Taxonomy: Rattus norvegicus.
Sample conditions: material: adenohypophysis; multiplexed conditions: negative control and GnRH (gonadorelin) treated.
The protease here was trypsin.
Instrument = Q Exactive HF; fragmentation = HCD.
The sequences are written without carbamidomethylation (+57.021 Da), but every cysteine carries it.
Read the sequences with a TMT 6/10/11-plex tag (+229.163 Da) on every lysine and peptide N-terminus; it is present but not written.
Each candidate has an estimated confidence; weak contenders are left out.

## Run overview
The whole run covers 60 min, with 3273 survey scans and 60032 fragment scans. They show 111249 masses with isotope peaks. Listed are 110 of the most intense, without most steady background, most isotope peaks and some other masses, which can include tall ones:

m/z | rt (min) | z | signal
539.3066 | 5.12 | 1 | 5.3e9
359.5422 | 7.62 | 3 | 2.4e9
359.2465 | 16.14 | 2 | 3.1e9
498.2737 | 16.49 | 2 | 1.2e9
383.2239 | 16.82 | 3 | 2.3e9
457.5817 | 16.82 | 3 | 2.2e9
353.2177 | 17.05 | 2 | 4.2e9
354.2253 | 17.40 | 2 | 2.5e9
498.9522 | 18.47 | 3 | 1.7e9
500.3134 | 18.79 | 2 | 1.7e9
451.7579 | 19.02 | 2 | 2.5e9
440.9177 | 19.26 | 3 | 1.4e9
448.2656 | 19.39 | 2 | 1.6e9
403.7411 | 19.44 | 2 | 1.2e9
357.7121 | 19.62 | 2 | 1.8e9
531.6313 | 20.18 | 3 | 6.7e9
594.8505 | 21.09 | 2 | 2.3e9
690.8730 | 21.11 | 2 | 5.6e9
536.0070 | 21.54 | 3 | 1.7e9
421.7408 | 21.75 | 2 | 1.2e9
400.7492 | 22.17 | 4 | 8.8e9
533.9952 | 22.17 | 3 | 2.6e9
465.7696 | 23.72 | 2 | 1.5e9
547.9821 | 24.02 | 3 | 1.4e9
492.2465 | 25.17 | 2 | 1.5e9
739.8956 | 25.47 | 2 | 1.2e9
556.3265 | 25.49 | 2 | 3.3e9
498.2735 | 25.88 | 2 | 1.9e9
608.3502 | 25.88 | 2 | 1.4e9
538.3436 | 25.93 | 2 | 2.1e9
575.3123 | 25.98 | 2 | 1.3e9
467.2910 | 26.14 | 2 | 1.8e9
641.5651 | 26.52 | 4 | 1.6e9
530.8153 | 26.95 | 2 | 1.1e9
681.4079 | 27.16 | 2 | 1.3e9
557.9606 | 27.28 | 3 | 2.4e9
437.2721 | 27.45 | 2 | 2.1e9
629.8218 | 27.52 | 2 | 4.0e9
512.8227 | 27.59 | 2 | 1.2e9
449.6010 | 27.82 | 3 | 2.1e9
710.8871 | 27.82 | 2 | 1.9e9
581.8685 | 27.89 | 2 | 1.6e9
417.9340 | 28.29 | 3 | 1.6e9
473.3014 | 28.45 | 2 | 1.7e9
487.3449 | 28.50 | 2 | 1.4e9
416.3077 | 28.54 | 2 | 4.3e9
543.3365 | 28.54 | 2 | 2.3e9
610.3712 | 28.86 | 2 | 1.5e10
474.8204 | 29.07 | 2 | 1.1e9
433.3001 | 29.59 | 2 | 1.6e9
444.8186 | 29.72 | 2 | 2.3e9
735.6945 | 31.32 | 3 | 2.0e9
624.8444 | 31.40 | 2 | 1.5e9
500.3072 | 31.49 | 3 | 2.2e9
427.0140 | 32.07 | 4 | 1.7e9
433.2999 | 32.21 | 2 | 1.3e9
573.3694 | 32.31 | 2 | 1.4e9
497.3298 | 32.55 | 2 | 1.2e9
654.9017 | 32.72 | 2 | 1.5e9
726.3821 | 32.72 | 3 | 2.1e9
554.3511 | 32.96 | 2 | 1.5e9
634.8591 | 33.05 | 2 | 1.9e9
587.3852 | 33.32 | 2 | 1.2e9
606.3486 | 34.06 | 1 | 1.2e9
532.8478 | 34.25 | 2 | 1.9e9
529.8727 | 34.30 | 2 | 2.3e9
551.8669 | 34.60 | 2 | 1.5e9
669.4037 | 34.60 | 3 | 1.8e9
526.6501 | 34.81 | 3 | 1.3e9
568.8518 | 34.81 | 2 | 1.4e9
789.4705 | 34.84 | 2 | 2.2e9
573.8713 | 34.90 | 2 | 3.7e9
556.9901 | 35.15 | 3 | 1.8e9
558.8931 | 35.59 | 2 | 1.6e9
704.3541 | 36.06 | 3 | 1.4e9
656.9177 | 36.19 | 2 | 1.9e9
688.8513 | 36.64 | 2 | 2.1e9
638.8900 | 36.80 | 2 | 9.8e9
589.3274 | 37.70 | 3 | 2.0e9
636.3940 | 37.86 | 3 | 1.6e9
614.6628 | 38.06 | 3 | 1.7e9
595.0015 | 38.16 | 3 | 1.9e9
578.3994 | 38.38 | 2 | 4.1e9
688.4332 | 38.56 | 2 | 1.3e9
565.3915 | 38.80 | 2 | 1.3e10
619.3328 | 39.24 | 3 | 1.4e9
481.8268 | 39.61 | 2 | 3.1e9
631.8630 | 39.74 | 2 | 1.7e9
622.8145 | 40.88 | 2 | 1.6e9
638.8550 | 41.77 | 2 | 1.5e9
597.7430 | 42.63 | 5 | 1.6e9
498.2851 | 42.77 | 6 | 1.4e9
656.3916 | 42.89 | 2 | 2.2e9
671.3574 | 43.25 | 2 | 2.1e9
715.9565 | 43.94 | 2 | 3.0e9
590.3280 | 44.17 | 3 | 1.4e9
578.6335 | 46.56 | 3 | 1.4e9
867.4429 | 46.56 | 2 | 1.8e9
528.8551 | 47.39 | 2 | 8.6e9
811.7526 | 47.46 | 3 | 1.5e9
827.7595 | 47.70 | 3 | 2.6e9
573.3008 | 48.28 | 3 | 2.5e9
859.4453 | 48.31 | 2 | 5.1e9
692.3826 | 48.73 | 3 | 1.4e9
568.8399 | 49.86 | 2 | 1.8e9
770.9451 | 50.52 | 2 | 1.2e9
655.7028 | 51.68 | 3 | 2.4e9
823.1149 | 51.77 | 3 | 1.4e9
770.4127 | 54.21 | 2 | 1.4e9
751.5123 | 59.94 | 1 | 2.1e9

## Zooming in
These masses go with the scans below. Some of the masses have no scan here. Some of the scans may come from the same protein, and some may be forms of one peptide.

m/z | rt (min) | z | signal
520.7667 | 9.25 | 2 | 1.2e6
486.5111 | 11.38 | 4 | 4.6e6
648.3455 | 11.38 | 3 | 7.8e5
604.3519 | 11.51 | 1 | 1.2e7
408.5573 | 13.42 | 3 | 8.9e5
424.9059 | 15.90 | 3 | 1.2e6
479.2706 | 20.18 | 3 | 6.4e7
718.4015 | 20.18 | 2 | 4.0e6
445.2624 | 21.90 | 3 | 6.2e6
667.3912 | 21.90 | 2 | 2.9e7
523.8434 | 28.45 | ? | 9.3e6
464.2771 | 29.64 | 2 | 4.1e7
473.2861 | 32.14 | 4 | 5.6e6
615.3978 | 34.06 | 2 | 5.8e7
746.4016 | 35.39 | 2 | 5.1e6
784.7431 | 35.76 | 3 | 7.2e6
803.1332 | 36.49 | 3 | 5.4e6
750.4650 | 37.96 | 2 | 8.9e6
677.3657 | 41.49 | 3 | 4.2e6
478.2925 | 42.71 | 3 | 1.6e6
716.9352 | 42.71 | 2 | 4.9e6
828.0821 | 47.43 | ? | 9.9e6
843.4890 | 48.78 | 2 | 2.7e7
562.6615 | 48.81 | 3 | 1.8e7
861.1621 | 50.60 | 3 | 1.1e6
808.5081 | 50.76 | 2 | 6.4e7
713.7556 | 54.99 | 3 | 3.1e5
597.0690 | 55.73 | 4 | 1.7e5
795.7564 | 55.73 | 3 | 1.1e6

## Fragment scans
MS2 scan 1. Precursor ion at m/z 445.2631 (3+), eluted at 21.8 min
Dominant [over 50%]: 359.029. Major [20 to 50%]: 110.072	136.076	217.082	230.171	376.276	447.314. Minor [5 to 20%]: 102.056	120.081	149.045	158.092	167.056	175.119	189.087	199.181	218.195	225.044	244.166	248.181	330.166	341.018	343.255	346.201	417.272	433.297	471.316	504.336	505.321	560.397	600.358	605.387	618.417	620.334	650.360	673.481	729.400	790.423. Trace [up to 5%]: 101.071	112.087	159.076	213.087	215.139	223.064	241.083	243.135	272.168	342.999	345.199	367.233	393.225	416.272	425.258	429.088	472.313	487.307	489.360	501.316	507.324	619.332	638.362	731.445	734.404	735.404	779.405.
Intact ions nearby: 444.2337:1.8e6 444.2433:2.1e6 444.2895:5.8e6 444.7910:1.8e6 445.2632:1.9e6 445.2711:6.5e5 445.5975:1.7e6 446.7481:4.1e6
Labelled peaks:
| m/z | ion |
|---|---|
| 376.276 | y1 |
| 447.314 | y2 |
| 230.171 | tag ion |
| 504.336 | y3 |
| 102.056 | imm E |
| 600.358 | b3 |
| 471.316 | b2 |
| 343.255 | b1 |
| 729.400 | b4 |
| 605.387 | y4 |
| 101.071 | imm Q |
| 487.307 | y3-NH3 |
Hits: {"LQEETGAK": "almost certain"}

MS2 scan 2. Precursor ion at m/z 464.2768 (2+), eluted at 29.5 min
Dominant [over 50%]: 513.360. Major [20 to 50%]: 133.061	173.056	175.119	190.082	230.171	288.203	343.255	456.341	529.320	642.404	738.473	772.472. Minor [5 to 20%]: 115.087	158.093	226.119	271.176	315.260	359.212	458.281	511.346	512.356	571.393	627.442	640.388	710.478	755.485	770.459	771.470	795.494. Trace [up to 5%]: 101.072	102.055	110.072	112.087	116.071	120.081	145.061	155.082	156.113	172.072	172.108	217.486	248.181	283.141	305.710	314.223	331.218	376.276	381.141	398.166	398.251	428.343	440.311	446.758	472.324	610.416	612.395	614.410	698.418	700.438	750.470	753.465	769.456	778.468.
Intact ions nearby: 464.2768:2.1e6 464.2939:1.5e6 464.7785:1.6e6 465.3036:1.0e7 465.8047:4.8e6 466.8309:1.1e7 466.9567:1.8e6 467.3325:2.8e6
Labelled peaks:
| m/z | ion |
|---|---|
| 513.360 | b3 |
| 173.056 | y2-NH3 |
| 133.061 | y1 |
| 343.255 | b1 |
| 230.171 | tag ion |
| 456.341 | b2 |
| 190.082 | y2 |
| 738.473 | b5 |
| 710.478 | a5 |
| 315.260 | a1 |
| 226.119 | internal-PQ |
| 795.494 | b6 |
| 283.141 | internal-GPQ |
| 398.166 | y4-NH3 |
| 101.072 | imm Q |
| 778.468 | b6-NH3 |
| 155.082 | internal-GP |
| 610.416 | b4 |
| 428.343 | a2 |
| 172.072 | y2-H2O |
Hits: {"ILGPQGN": "almost certain"}

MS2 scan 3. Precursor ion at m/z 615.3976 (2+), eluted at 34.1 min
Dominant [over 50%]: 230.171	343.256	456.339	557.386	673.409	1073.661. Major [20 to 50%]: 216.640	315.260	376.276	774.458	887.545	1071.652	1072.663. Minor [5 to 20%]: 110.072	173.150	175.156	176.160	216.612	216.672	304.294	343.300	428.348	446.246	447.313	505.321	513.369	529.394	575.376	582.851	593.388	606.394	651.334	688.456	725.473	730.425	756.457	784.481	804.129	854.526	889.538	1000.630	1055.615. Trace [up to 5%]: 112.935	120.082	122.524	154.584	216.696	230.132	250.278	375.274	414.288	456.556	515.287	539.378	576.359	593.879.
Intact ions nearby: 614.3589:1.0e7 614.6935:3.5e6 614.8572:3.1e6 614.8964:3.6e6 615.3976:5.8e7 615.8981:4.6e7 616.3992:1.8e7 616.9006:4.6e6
Labelled peaks:
| m/z | ion |
|---|---|
| 230.171 | tag ion |
| 673.409 | y4 |
| 343.256 | b1 |
| 557.386 | b3 |
| 456.339 | b2 |
| 376.276 | y1 |
| 887.545 | y6 |
| 774.458 | y5 |
| 315.260 | a1 |
| 854.526 | b6 |
| 505.321 | y2 |
| 725.473 | b5 |
| 529.394 | a3 |
| 606.394 | precursor-H2O^2 |
| 428.348 | a2 |
| 756.457 | y5-H2O |
| 576.359 | y3 |
| 539.378 | b3-H2O |
Hits: {"LLTPAEK": "almost certain"}

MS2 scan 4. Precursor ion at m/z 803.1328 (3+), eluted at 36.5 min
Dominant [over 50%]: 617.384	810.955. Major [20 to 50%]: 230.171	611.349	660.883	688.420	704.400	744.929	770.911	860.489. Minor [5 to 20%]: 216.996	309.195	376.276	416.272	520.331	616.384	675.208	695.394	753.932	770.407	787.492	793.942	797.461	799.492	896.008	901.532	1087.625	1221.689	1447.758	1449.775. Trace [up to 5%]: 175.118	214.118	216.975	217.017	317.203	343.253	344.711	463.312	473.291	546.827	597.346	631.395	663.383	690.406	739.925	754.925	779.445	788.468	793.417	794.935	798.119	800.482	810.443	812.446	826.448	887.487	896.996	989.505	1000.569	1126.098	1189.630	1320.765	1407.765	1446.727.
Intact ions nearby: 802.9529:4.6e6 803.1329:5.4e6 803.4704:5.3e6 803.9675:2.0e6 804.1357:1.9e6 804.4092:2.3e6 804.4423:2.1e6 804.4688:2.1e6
Labelled peaks:
| m/z | ion |
|---|---|
| 617.384 | y4 |
| 810.955 | b10^2 |
| 688.420 | y5 |
| 704.400 | b8^2 |
| 611.349 | b6^2 |
| 660.883 | b7^2 |
| 230.171 | tag ion |
| 744.929 | b9-H2O^2 |
| 860.489 | b11^2 |
| 695.394 | b8-H2O^2 |
| 376.276 | y1 |
| 901.532 | y7 |
| 896.008 | b12^2 |
| 309.195 | y4^2 |
| 753.932 | b9^2 |
| 797.461 | precursor-NH3^3 |
| 520.331 | y3 |
| 787.492 | y6 |
| 1087.625 | y9 |
| 1221.689 | b6 |
| 463.312 | y2 |
| 546.827 | b5^2 |
| 1320.765 | b7 |
| 214.118 | internal-VN |
| 473.291 | b4^2 |
| 344.711 | y5^2 |
| 887.487 | b12-NH3^2 |
Hits: {"KTEQFEVSVNVAPGSK": "almost certain"}

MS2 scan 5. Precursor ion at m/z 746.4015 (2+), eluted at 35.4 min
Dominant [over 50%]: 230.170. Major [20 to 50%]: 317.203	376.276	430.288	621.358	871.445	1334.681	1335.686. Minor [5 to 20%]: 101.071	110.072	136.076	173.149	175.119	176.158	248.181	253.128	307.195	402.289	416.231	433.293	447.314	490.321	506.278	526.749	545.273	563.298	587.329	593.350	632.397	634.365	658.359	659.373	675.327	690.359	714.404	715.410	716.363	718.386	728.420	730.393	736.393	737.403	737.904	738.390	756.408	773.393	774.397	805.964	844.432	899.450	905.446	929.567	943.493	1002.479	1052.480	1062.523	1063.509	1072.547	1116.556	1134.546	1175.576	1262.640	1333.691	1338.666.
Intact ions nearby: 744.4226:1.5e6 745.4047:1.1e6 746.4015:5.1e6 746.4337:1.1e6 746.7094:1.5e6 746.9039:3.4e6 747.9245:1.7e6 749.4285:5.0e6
Labelled peaks:
| m/z | ion |
|---|---|
| 230.170 | tag ion |
| 376.276 | y1 |
| 871.445 | b5 |
| 621.358 | y3 |
| 317.203 | b1 |
| 430.288 | b2 |
| 593.350 | b3 |
| 737.904 | precursor-H2O^2 iso1 |
| 899.450 | y5 |
| 737.403 | precursor-H2O^2 |
| 718.386 | y4-H2O |
| 490.321 | y2 |
| 136.076 | imm Y |
| 1062.523 | y6 |
| 736.393 | y4 |
| 738.390 | b4-H2O |
| 756.408 | b4 |
| 1002.479 | b6 |
| 728.420 | a4 |
| 402.289 | a2 |
| 1175.576 | y7 |
Hits: {"SLYYDMNK": "almost certain"}

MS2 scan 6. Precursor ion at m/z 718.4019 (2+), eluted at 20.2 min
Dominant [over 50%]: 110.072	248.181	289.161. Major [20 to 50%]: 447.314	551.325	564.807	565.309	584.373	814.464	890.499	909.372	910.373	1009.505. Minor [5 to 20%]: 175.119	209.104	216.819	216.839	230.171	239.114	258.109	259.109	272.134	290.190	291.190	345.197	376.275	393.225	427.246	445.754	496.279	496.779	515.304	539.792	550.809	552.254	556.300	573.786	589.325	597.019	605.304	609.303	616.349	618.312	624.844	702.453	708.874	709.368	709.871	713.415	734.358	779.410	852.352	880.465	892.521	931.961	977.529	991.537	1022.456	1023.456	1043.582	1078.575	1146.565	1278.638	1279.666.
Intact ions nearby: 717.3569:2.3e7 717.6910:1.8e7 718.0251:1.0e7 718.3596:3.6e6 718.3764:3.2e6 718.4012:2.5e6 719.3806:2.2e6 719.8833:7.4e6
Labelled peaks:
| m/z | ion |
|---|---|
| 814.464 | b3-NH3 |
| 230.171 | tag ion |
| 393.225 | y3 |
| 175.119 | y1 |
| 1043.582 | b5 |
| 702.453 | b2 |
| 734.358 | y6 |
| 605.304 | y5 |
Hits: {"KDEPDAFR": "highly likely"}

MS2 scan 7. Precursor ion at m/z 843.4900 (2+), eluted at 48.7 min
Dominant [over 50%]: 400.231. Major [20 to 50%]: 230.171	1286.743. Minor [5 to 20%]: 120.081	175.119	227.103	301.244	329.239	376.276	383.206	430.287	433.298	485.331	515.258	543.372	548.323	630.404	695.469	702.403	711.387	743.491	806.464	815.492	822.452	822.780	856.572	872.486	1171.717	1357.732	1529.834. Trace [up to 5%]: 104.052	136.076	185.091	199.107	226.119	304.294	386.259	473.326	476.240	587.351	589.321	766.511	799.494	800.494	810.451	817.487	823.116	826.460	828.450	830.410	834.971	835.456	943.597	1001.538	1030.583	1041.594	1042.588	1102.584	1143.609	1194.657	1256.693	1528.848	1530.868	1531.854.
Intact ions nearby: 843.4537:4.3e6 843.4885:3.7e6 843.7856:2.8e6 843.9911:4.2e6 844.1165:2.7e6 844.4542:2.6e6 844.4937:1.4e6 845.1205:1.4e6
Labelled peaks:
| m/z | ion |
|---|---|
| 400.231 | y3 |
| 1286.743 | b10 |
| 230.171 | tag ion |
| 175.119 | y1 |
| 329.239 | b1 |
| 515.258 | y4 |
| 430.287 | b2 |
| 1171.717 | b9 |
| 856.572 | b6 |
| 543.372 | b3 |
| 383.206 | y3-NH3 |
| 743.491 | b5 |
| 630.404 | b4 |
| 1357.732 | y12 |
| 301.244 | a1 |
| 1143.609 | y10 |
| 834.971 | precursor-NH3^2 |
| 943.597 | b7 |
| 830.410 | y7 |
| 1256.693 | y11 |
| 226.119 | internal-PQ |
Hits: {"VTISLLSLDDPQR": "almost certain"}

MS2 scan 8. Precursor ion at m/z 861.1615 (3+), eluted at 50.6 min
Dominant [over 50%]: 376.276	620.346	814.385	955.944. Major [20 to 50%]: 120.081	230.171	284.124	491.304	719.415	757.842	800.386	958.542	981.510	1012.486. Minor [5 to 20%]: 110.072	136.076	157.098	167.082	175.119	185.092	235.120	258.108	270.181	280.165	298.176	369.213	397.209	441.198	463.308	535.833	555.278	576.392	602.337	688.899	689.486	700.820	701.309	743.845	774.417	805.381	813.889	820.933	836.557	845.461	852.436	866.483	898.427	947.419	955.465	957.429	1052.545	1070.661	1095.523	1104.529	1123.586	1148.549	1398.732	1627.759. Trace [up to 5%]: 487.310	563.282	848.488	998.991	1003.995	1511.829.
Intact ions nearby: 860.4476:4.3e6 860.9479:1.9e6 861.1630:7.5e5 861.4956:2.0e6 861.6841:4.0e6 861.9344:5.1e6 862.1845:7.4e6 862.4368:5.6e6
Labelled peaks:
| m/z | ion |
|---|---|
| 376.276 | y1 |
| 958.542 | b8 |
| 230.171 | tag ion |
| 120.081 | imm F |
| 845.461 | b7 |
| 1070.661 | y7 |
| 441.198 | internal-PEVD |
| 689.486 | y4 |
| 836.557 | y5 |
| 535.833 | y7^2 |
| 463.308 | y2 |
| 576.392 | y3 |
| 110.072 | imm H |
| 774.417 | b6 |
| 1398.732 | b12 |
| 1511.829 | b13 |
| 487.310 | y6^2 |
Hits: {"ASSGLEALPEVDLPHFIISK": "almost certain"}

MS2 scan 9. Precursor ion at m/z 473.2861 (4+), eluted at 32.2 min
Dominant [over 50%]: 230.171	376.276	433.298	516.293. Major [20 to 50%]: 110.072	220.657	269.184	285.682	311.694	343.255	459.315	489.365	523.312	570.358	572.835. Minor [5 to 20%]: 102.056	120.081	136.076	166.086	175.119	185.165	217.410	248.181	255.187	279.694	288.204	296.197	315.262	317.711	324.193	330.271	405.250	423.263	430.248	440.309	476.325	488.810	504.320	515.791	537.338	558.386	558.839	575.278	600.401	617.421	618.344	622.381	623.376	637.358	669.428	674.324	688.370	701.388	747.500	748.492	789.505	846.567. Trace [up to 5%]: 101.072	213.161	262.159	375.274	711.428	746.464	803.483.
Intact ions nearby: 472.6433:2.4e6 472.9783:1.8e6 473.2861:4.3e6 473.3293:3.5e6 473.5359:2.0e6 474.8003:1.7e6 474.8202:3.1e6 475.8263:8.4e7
Labelled peaks:
| m/z | ion |
|---|---|
| 376.276 | y1 |
| 230.171 | tag ion |
| 516.293 | b5^2 |
| 572.835 | b6^2 |
| 489.365 | y2 |
| 637.358 | b7^2 |
| 102.056 | imm E |
| 674.324 | b4 |
| 617.421 | y3 |
| 701.388 | b8^2 |
| 600.401 | y3-NH3 |
| 430.248 | b2 |
| 101.072 | imm Q |
| 746.464 | y4 |
Hits: {"AEEDKLEQIK": "almost certain"}
Apparently also in the isolation window: IPPPLVHGK, charge 3, m/z 472.64; its peaks: y2 433.298, b2 440.309, y3 570.358, y4 669.428, b5 747.500, b6 846.567

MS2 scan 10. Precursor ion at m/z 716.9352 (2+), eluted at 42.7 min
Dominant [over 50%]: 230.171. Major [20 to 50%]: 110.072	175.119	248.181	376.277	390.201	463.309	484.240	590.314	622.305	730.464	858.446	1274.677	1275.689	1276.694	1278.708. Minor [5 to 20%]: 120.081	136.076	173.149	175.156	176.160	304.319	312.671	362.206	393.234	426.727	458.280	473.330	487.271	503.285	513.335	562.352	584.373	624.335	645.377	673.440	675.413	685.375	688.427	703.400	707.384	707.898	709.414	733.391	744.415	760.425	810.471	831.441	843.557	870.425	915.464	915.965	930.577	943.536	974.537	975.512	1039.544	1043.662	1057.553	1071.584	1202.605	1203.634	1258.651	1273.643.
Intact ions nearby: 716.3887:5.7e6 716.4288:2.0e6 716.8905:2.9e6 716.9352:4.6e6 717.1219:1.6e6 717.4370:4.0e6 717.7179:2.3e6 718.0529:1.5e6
Labelled peaks:
| m/z | ion |
|---|---|
| 230.171 | tag ion |
| 376.277 | y1 |
| 730.464 | y5 |
| 390.201 | b1 |
| 463.309 | y2 |
| 590.314 | b3 |
| 703.400 | b4 |
| 930.577 | y7 |
| 673.440 | y4 |
| 503.285 | b2 |
| 760.425 | b5 |
| 362.206 | a1 |
| 1043.662 | y8 |
| 843.557 | y6 |
| 513.335 | y8-H2O^2 |
Hits: {"CISIGPISK": "almost certain"}

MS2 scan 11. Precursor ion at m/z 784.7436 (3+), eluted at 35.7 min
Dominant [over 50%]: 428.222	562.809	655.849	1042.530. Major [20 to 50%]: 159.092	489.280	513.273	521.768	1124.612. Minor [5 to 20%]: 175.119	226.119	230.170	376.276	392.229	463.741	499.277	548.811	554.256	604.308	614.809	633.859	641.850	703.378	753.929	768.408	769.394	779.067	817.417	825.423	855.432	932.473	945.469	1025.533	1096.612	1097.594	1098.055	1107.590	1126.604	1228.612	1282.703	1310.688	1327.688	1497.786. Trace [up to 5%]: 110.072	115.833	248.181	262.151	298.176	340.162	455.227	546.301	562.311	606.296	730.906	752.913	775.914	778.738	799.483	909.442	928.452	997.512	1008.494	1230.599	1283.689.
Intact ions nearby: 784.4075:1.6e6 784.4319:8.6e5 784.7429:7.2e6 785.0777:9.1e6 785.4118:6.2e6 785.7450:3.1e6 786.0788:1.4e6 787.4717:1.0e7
Labelled peaks:
| m/z | ion |
|---|---|
| 1042.530 | y9 |
| 428.222 | b5^2 |
| 562.809 | b8^2 |
| 655.849 | b9^2 |
| 159.092 | imm W |
| 489.280 | y4 |
| 521.768 | y9^2 |
| 1124.612 | b8 |
| 513.273 | b7^2 |
| 1310.688 | b9 |
| 1228.612 | y10 |
| 817.417 | y7 |
| 932.473 | b14^2 |
| 1497.786 | y13 |
| 1025.533 | b7 |
| 230.170 | tag ion |
| 614.809 | y10^2 |
| 779.067 | precursor-NH3^3 |
| 1096.612 | a8 |
| 175.119 | y1 |
| 463.741 | b6^2 |
| 945.469 | y8 |
| 604.308 | y5 |
| 1282.703 | a9 |
| 768.408 | b11^2 |
| 855.432 | b5 |
| 226.119 | internal-PQ |
| 703.378 | y6 |
| 1327.688 | y11 |
| 1107.590 | b8-NH3 |
| 825.423 | b12^2 |
| 554.256 | internal-PQNVD |
| 340.162 | internal-PQN |
| 262.151 | y2 |
| 546.301 | b2 |
| 928.452 | y8-NH3 |
| 778.738 | precursor-H2O^3 |
| 909.442 | b6-NH3 |
| 455.227 | b6-NH3^2 |
| 606.296 | y10-NH3^2 |
Hits: {"CRPPDAVVWPQNVDQVSR": "almost certain"}

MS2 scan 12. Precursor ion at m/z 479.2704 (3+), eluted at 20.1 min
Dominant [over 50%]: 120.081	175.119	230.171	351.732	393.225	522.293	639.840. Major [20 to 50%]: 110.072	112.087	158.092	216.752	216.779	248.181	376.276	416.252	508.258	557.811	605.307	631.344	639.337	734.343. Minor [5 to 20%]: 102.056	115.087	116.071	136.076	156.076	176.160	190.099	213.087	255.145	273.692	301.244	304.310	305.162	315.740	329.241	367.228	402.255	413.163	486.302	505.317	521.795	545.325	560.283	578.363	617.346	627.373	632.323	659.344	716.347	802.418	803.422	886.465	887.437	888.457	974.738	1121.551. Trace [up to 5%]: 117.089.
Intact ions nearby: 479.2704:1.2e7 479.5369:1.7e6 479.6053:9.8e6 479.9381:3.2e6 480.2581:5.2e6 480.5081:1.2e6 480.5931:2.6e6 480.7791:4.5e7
Same neutral mass as scan 6, in a different charge state and at about the same time. The peaks in common include that scan's y1, y3, y5 and y6.
Labelled peaks:
| m/z | ion |
|---|---|
| 522.293 | b5^2 |
| 393.225 | y3 |
| 175.119 | y1 |
| 351.732 | b2^2 |
| 230.171 | tag ion |
| 120.081 | imm F |
| 605.307 | y5 |
| 416.252 | b3^2 |
| 557.811 | b6^2 |
| 734.343 | y6 |
| 112.087 | imm R-NH3 |
| 158.092 | y1-NH3 |
| 631.344 | b7^2 |
| 305.162 | y2-NH3 |
| 102.056 | imm E |
| 213.087 | internal-PD |
Hits: {"KDEPDAFR": "almost certain"}

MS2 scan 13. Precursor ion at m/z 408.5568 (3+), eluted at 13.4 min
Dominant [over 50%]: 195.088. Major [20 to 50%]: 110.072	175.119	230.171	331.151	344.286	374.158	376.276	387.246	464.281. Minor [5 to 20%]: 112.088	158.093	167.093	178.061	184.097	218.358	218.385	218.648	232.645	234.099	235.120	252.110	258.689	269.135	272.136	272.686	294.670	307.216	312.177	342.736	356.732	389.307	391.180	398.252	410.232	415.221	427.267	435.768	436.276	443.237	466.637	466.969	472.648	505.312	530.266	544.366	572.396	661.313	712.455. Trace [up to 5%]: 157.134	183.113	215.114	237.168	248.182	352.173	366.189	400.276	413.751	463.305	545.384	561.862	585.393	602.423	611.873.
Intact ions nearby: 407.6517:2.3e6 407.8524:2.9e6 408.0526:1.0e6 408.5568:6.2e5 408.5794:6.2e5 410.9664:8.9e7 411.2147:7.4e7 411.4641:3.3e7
Labelled peaks:
| m/z | ion |
|---|---|
| 175.119 | y1 |
| 464.281 | b2 |
| 110.072 | imm H |
| 331.151 | y6^2 |
| 230.171 | tag ion |
| 530.266 | y5 |
| 232.645 | b2^2 |
| 661.313 | y6 |
| 158.093 | y1-NH3 |
| 443.237 | y4 |
| 272.136 | y2-NH3 |
| 112.088 | imm R-NH3 |
Hits: {"PHVMSPGNR": "almost certain"}

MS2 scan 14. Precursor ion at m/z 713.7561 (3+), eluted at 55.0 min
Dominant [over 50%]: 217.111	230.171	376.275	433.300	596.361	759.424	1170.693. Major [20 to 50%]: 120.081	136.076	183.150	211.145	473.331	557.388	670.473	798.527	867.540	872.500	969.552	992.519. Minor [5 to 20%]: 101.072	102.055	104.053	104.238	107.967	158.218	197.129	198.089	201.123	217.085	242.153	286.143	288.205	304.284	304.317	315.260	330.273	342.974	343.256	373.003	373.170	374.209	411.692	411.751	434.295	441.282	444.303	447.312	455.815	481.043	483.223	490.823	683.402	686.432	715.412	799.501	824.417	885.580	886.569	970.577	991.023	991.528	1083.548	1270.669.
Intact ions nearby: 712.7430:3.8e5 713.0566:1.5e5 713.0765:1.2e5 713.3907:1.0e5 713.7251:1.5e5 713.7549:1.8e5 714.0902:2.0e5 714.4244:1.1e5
Labelled peaks:
| m/z | ion |
|---|---|
| 596.361 | y3 |
| 230.171 | tag ion |
| 433.300 | y2 |
| 1170.693 | b9 |
| 759.424 | y4 |
| 376.275 | y1 |
| 670.473 | b4 |
| 183.150 | internal-PL-CO |
| 557.388 | b3 |
| 136.076 | imm Y |
| 211.145 | internal-PL |
| 969.552 | y6 |
| 798.527 | b5 |
| 867.540 | b6-H2O |
| 872.500 | y5 |
| 343.256 | b1 |
| 101.072 | imm Q |
| 444.303 | b2 |
| 373.170 | internal-SLGD |
| 374.209 | internal-PLY |
| 201.123 | internal-SL |
| 315.260 | a1 |
Hits: {"LTILQSLGDPLYYGK": "almost certain"}

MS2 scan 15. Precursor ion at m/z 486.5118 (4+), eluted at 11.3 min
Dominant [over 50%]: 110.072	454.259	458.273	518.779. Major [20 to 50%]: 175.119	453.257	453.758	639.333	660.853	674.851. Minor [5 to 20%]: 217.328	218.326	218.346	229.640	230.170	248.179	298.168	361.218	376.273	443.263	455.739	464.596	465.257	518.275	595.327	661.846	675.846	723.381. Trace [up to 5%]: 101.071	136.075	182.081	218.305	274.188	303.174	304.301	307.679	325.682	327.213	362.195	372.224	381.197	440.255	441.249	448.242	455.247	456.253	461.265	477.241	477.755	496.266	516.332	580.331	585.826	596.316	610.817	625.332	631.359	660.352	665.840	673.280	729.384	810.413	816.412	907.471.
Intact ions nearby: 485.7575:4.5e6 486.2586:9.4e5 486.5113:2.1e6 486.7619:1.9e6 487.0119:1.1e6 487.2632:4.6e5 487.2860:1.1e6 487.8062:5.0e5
Labelled peaks:
| m/z | ion |
|---|---|
| 110.072 | imm H |
| 458.273 | y4 |
| 518.779 | b5^2 |
| 674.851 | b9^2 |
| 639.333 | b8^2 |
| 175.119 | y1 |
| 229.640 | y4^2 |
| 230.170 | tag ion |
| 361.218 | y3 |
| 595.327 | y5 |
| 298.168 | y5^2 |
| 723.381 | y7 |
| 274.188 | y2 |
| 810.413 | y8 |
| 477.241 | b2 |
| 461.265 | b4^2 |
| 907.471 | y9 |
| 441.249 | y4-NH3 |
| 610.817 | b7^2 |
| 440.255 | y4-H2O |
| 665.840 | b9-H2O^2 |
| 362.195 | y7^2 |
Hits: {"SCSKDPSGAHPSVR": "almost certain"}

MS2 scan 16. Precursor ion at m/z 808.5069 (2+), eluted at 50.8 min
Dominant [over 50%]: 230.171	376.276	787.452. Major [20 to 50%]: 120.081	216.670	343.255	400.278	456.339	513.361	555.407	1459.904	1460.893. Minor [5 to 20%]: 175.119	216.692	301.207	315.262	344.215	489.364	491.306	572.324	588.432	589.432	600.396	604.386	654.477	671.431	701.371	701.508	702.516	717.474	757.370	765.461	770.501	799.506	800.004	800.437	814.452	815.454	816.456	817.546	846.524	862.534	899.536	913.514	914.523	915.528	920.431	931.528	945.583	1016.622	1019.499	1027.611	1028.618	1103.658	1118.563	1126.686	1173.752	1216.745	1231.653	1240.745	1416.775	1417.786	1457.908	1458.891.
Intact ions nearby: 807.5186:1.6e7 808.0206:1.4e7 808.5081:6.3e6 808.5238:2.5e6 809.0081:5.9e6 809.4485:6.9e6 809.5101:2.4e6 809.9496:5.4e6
Labelled peaks:
| m/z | ion |
|---|---|
| 376.276 | y1 |
| 230.171 | tag ion |
| 400.278 | b2 |
| 513.361 | b3 |
| 301.207 | b1 |
| 1240.745 | b10 |
| 800.004 | precursor-NH3^2 |
| 1103.658 | y8 |
| 799.506 | precursor-H2O^2 |
| 846.524 | y5 |
| 770.501 | b6 |
| 899.536 | b7 |
| 671.431 | b5 |
| 1216.745 | y9 |
| 945.583 | y6 |
| 717.474 | y4 |
| 491.306 | y2 |
| 1016.622 | y7 |
| 600.396 | b4 |
| 604.386 | y3 |
Hits: {"AVLSAVELLDK": "almost certain"}
Apparently also in the isolation window: NVEELVIVLK, charge 2, m/z 807.52; its peaks: y2 489.364, b3 572.324, y3 588.432, b4 701.371, b5 814.452

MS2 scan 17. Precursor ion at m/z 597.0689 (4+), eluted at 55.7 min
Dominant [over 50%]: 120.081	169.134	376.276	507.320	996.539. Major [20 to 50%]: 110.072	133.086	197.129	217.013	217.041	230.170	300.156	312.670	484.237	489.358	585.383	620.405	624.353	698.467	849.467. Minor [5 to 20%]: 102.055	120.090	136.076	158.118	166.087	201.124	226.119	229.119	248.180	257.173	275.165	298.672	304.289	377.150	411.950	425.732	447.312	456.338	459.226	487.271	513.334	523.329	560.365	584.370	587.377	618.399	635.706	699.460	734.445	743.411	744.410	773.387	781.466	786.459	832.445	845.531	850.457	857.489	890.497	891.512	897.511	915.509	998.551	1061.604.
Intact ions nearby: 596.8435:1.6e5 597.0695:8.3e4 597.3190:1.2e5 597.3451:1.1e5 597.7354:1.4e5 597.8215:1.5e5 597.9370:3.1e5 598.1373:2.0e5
Labelled peaks:
| m/z | ion |
|---|---|
| 376.276 | y1 |
| 120.081 | imm F |
| 698.467 | b4 |
| 585.383 | b3 |
| 624.353 | y3 |
| 230.170 | tag ion |
| 850.457 | y5 |
| 425.732 | y5^2 |
| 786.459 | y5-CH4SO |
| 845.531 | b5 |
| 102.055 | imm E |
| 456.338 | b2 |
| 560.365 | y3-CH4SO |
| 832.445 | y5-H2O |
| 1061.604 | b7 |
Hits: {"LLELFTDLSCNPETM(+15.99)K": "almost certain"}

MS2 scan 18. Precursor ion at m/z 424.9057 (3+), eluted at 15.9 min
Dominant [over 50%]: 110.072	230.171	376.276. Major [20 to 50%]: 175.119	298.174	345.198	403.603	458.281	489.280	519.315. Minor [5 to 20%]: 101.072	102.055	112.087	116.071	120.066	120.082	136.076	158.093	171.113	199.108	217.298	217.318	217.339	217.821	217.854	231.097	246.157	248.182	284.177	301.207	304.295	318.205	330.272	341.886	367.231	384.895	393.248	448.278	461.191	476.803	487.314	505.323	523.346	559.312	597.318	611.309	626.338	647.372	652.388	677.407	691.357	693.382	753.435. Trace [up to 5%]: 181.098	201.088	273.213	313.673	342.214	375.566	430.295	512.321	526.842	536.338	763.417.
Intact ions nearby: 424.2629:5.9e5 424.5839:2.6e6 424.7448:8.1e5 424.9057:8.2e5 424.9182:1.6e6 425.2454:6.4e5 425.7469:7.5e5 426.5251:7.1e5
Labelled peaks:
| m/z | ion |
|---|---|
| 110.072 | imm H |
| 230.171 | tag ion |
| 175.119 | y1 |
| 489.280 | y4 |
| 519.315 | b3 |
| 448.278 | b2 |
| 647.372 | b4 |
| 626.338 | y5 |
| 120.082 | imm F |
| 101.072 | imm Q |
| 158.093 | y1-NH3 |
| 301.207 | b1 |
| 112.087 | imm R-NH3 |
| 313.673 | y5^2 |
| 273.213 | a1 |
Hits: {"AFAQHSNLR": "almost certain"}

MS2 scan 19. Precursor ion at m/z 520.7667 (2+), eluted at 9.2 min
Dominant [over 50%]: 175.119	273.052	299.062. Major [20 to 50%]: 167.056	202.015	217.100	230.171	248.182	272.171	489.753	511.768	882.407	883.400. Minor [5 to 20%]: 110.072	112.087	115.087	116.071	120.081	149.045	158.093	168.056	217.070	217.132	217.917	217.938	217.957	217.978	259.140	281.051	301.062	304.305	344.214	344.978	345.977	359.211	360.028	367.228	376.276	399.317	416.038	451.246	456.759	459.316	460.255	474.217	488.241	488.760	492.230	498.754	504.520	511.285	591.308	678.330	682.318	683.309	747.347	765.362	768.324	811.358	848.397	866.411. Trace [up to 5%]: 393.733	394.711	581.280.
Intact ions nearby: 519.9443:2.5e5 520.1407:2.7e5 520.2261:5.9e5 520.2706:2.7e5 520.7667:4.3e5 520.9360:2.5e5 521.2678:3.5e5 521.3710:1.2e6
Labelled peaks:
| m/z | ion |
|---|---|
| 175.119 | y1 |
| 230.171 | tag ion |
| 511.768 | precursor-H2O^2 |
| 158.093 | y1-NH3 |
| 112.087 | imm R-NH3 |
| 682.318 | y6 |
| 765.362 | b5 |
| 866.411 | b6 |
| 359.211 | b1 |
| 678.330 | b4 |
| 747.347 | b5-H2O |
| 591.308 | b3 |
| 259.140 | y2-NH3 |
| 460.255 | b2 |
| 848.397 | b6-H2O |
| 581.280 | y5 |
Hits: {"ETMSSTR": "almost certain"}

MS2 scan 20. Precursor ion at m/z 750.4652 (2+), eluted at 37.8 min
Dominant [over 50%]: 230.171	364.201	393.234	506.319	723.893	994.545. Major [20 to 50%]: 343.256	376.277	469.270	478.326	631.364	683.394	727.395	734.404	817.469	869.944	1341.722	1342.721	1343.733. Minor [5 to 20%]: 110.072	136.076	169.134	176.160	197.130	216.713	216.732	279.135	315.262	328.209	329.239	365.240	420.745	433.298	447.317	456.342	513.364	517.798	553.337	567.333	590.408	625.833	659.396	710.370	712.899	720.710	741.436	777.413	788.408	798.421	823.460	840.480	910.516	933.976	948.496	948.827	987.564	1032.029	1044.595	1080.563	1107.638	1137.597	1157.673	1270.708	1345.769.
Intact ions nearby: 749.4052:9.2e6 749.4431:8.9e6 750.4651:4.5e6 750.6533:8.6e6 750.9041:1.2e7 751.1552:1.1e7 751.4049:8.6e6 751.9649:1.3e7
Relative to scan 2, this peptide measures about 572.38 Da heavier. Recurring here: that scan's b1, b2 and b3.
Labelled peaks:
| m/z | ion |
|---|---|
| 230.171 | tag ion |
| 994.545 | b8-NH3 |
| 376.277 | y1 |
| 343.256 | b1 |
| 590.408 | y3 |
| 456.342 | b2 |
| 1107.638 | b9-NH3 |
| 513.364 | b3 |
| 1157.673 | y9 |
| 1044.595 | y8 |
| 910.516 | b7 |
| 987.564 | y7 |
| 315.262 | a1 |
Hits: {"ILGPQGN(+0.98)TIK": "more likely than not", "ILGPQ(+0.98)GNTIK": "less likely"}
The site of the modification is ambiguous.

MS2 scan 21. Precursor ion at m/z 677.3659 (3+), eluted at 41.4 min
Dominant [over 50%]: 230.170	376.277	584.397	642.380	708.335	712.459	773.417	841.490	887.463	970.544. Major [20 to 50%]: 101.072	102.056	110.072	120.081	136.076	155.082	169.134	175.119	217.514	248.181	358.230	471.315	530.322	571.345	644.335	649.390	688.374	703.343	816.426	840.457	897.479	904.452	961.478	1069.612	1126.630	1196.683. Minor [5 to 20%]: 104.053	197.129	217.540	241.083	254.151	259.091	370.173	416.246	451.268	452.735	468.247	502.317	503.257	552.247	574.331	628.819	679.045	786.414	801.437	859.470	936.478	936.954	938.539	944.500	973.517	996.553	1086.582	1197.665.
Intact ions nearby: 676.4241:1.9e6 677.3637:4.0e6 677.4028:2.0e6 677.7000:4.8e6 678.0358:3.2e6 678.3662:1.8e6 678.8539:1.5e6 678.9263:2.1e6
Labelled peaks:
| m/z | ion |
|---|---|
| 230.170 | tag ion |
| 970.544 | b6 |
| 584.397 | b3 |
| 708.335 | y6 |
| 841.490 | b5 |
| 712.459 | b4 |
| 897.479 | y9-CH4SO |
| 840.457 | y8-CH4SO |
| 644.335 | y6-CH4SO |
| 471.315 | b2 |
| 961.478 | y9 |
| 175.119 | y1 |
| 102.056 | imm E |
| 101.072 | imm Q |
| 1069.612 | b7 |
| 1126.630 | b8 |
| 358.230 | b1 |
| 904.452 | y8 |
| 552.247 | y4 |
| 996.553 | y10-CH4SO |
| 104.053 | imm M |
| 452.735 | y8^2 |
| 254.151 | internal-VGP |
Hits: {"QLLQEEVGPVGVETM(+15.99)R": "almost certain"}

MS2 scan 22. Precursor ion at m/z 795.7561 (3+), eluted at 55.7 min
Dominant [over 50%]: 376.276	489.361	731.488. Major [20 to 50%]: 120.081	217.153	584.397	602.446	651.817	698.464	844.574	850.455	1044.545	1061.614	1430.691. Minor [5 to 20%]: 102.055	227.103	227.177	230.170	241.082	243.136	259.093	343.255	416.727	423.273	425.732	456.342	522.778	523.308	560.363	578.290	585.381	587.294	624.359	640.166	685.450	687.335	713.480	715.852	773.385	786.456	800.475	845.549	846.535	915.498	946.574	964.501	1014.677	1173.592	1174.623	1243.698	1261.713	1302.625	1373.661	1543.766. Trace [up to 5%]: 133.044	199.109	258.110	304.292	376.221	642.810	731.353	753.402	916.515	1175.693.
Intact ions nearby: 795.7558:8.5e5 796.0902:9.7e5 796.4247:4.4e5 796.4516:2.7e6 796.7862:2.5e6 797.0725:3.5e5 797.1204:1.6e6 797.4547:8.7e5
The same neutral mass as scan 17, in a different charge state and at about the same time. Recurring here: that scan's b2, b3, b4, b7, y1, y3, y5 and y5^2.
Labelled peaks:
| m/z | ion |
|---|---|
| 376.276 | y1 |
| 1061.614 | b7 |
| 698.464 | b4 |
| 850.455 | y5 |
| 120.081 | imm F |
| 786.456 | y5-CH4SO |
| 425.732 | y5^2 |
| 102.055 | imm E |
| 230.170 | tag ion |
| 624.359 | y3 |
| 456.342 | b2 |
| 585.381 | b3 |
| 560.363 | y3-CH4SO |
| 343.255 | b1 |
| 523.308 | y2 |
| 946.574 | b6 |
| 964.501 | y6 |
| 1261.713 | b9 |
| 416.727 | y5-H2O^2 |
| 1243.698 | b9-H2O |
| 753.402 | y4 |
| 133.044 | imm C(cam) |
Hits: {"LLELFTDLSCNPETM(+15.99)K": "almost certain"}

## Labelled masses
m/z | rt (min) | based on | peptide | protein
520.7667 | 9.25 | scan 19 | ETMSSTR | Ptprm
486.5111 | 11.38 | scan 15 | SCSKDPSGAHPSVR | Khdrbs1
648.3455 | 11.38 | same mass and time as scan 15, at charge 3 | SCSKDPSGAHPSVR | Khdrbs1
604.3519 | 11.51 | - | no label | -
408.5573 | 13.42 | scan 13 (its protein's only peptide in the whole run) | PHVMSPGNR | Atn1 (rests on one peptide)
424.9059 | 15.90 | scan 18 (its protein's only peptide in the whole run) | AFAQHSNLR | Zfp933 (rests on one peptide)
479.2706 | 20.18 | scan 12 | KDEPDAFR | P4ha1
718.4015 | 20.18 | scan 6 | KDEPDAFR | P4ha1
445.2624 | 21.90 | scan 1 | LQEETGAK | Khdrbs1 (or a close relative)
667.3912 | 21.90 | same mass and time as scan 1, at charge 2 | LQEETGAK | Khdrbs1 (or a close relative)
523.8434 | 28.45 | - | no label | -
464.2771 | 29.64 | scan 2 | ILGPQGN | Khdrbs1
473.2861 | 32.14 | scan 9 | AEEDKLEQIK | P4ha1
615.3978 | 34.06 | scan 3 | LLTPAEK | Brox
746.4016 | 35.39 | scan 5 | SLYYDMNK | Ptprm
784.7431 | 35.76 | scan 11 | CRPPDAVVWPQNVDQVSR | Ldhd
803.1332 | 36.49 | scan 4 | KTEQFEVSVNVAPGSK | Itih4
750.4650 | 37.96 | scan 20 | ILGPQGN(+0.98)TIK (site uncertain) | Khdrbs1
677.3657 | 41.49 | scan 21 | QLLQEEVGPVGVETM(+15.99)R | Ldhd
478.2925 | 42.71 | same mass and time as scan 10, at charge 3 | CISIGPISK | Lss
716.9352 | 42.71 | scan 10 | CISIGPISK | Lss
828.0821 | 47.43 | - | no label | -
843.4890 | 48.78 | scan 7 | VTISLLSLDDPQR | Itih4
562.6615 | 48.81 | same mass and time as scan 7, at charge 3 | VTISLLSLDDPQR | Itih4
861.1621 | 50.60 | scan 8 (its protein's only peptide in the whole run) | ASSGLEALPEVDLPHFIISK | Creb3l2 (rests on one peptide)
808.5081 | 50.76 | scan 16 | AVLSAVELLDK | Itih4
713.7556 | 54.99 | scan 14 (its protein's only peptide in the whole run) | LTILQSLGDPLYYGK | Supt20h (rests on one peptide)
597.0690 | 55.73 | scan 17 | LLELFTDLSCNPETM(+15.99)K | Brox
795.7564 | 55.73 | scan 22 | LLELFTDLSCNPETM(+15.99)K | Brox

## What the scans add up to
- Scans 1, 2, 15 and 20: 4 peptides of KH domain-containing, RNA-binding, signal transduction-associated protein 1 (Khdrbs1, Q91V33). These scans cover residues 18-31, 176-185 and 187-194 of its 443 residues. 1 of the peptides could also come from a close relative.
- Scans 3, 17 and 22: 2 peptides of BRO1 domain-containing protein BROX (Brox, Q4V8K5). These scans cover residues 43-58 and 165-171 of its 411 residues.
- Scans 4, 7 and 16: 3 peptides of Inter alpha-trypsin inhibitor, heavy chain 4 (Itih4, F7EYF5). These scans cover residues 124-139, 355-365 and 852-864 of its 933 residues.
- Scans 5 and 19: 2 peptides of protein-tyrosine-phosphatase (Ptprm, A0A0G2K8V0). These scans cover residues 800-806 and 1207-1214 of its 1490 residues.
- Scans 6, 9 and 12: 2 peptides of Prolyl 4-hydroxylase subunit alpha-1 (P4ha1, P54001). These scans cover residues 48-57 and 435-442 of its 534 residues.
- Scans 11 and 21: 2 peptides of D-lactate dehydrogenase (cytochrome) (Ldhd, A0ABK0LS46). These scans cover residues 79-96 and 467-482 of its 500 residues.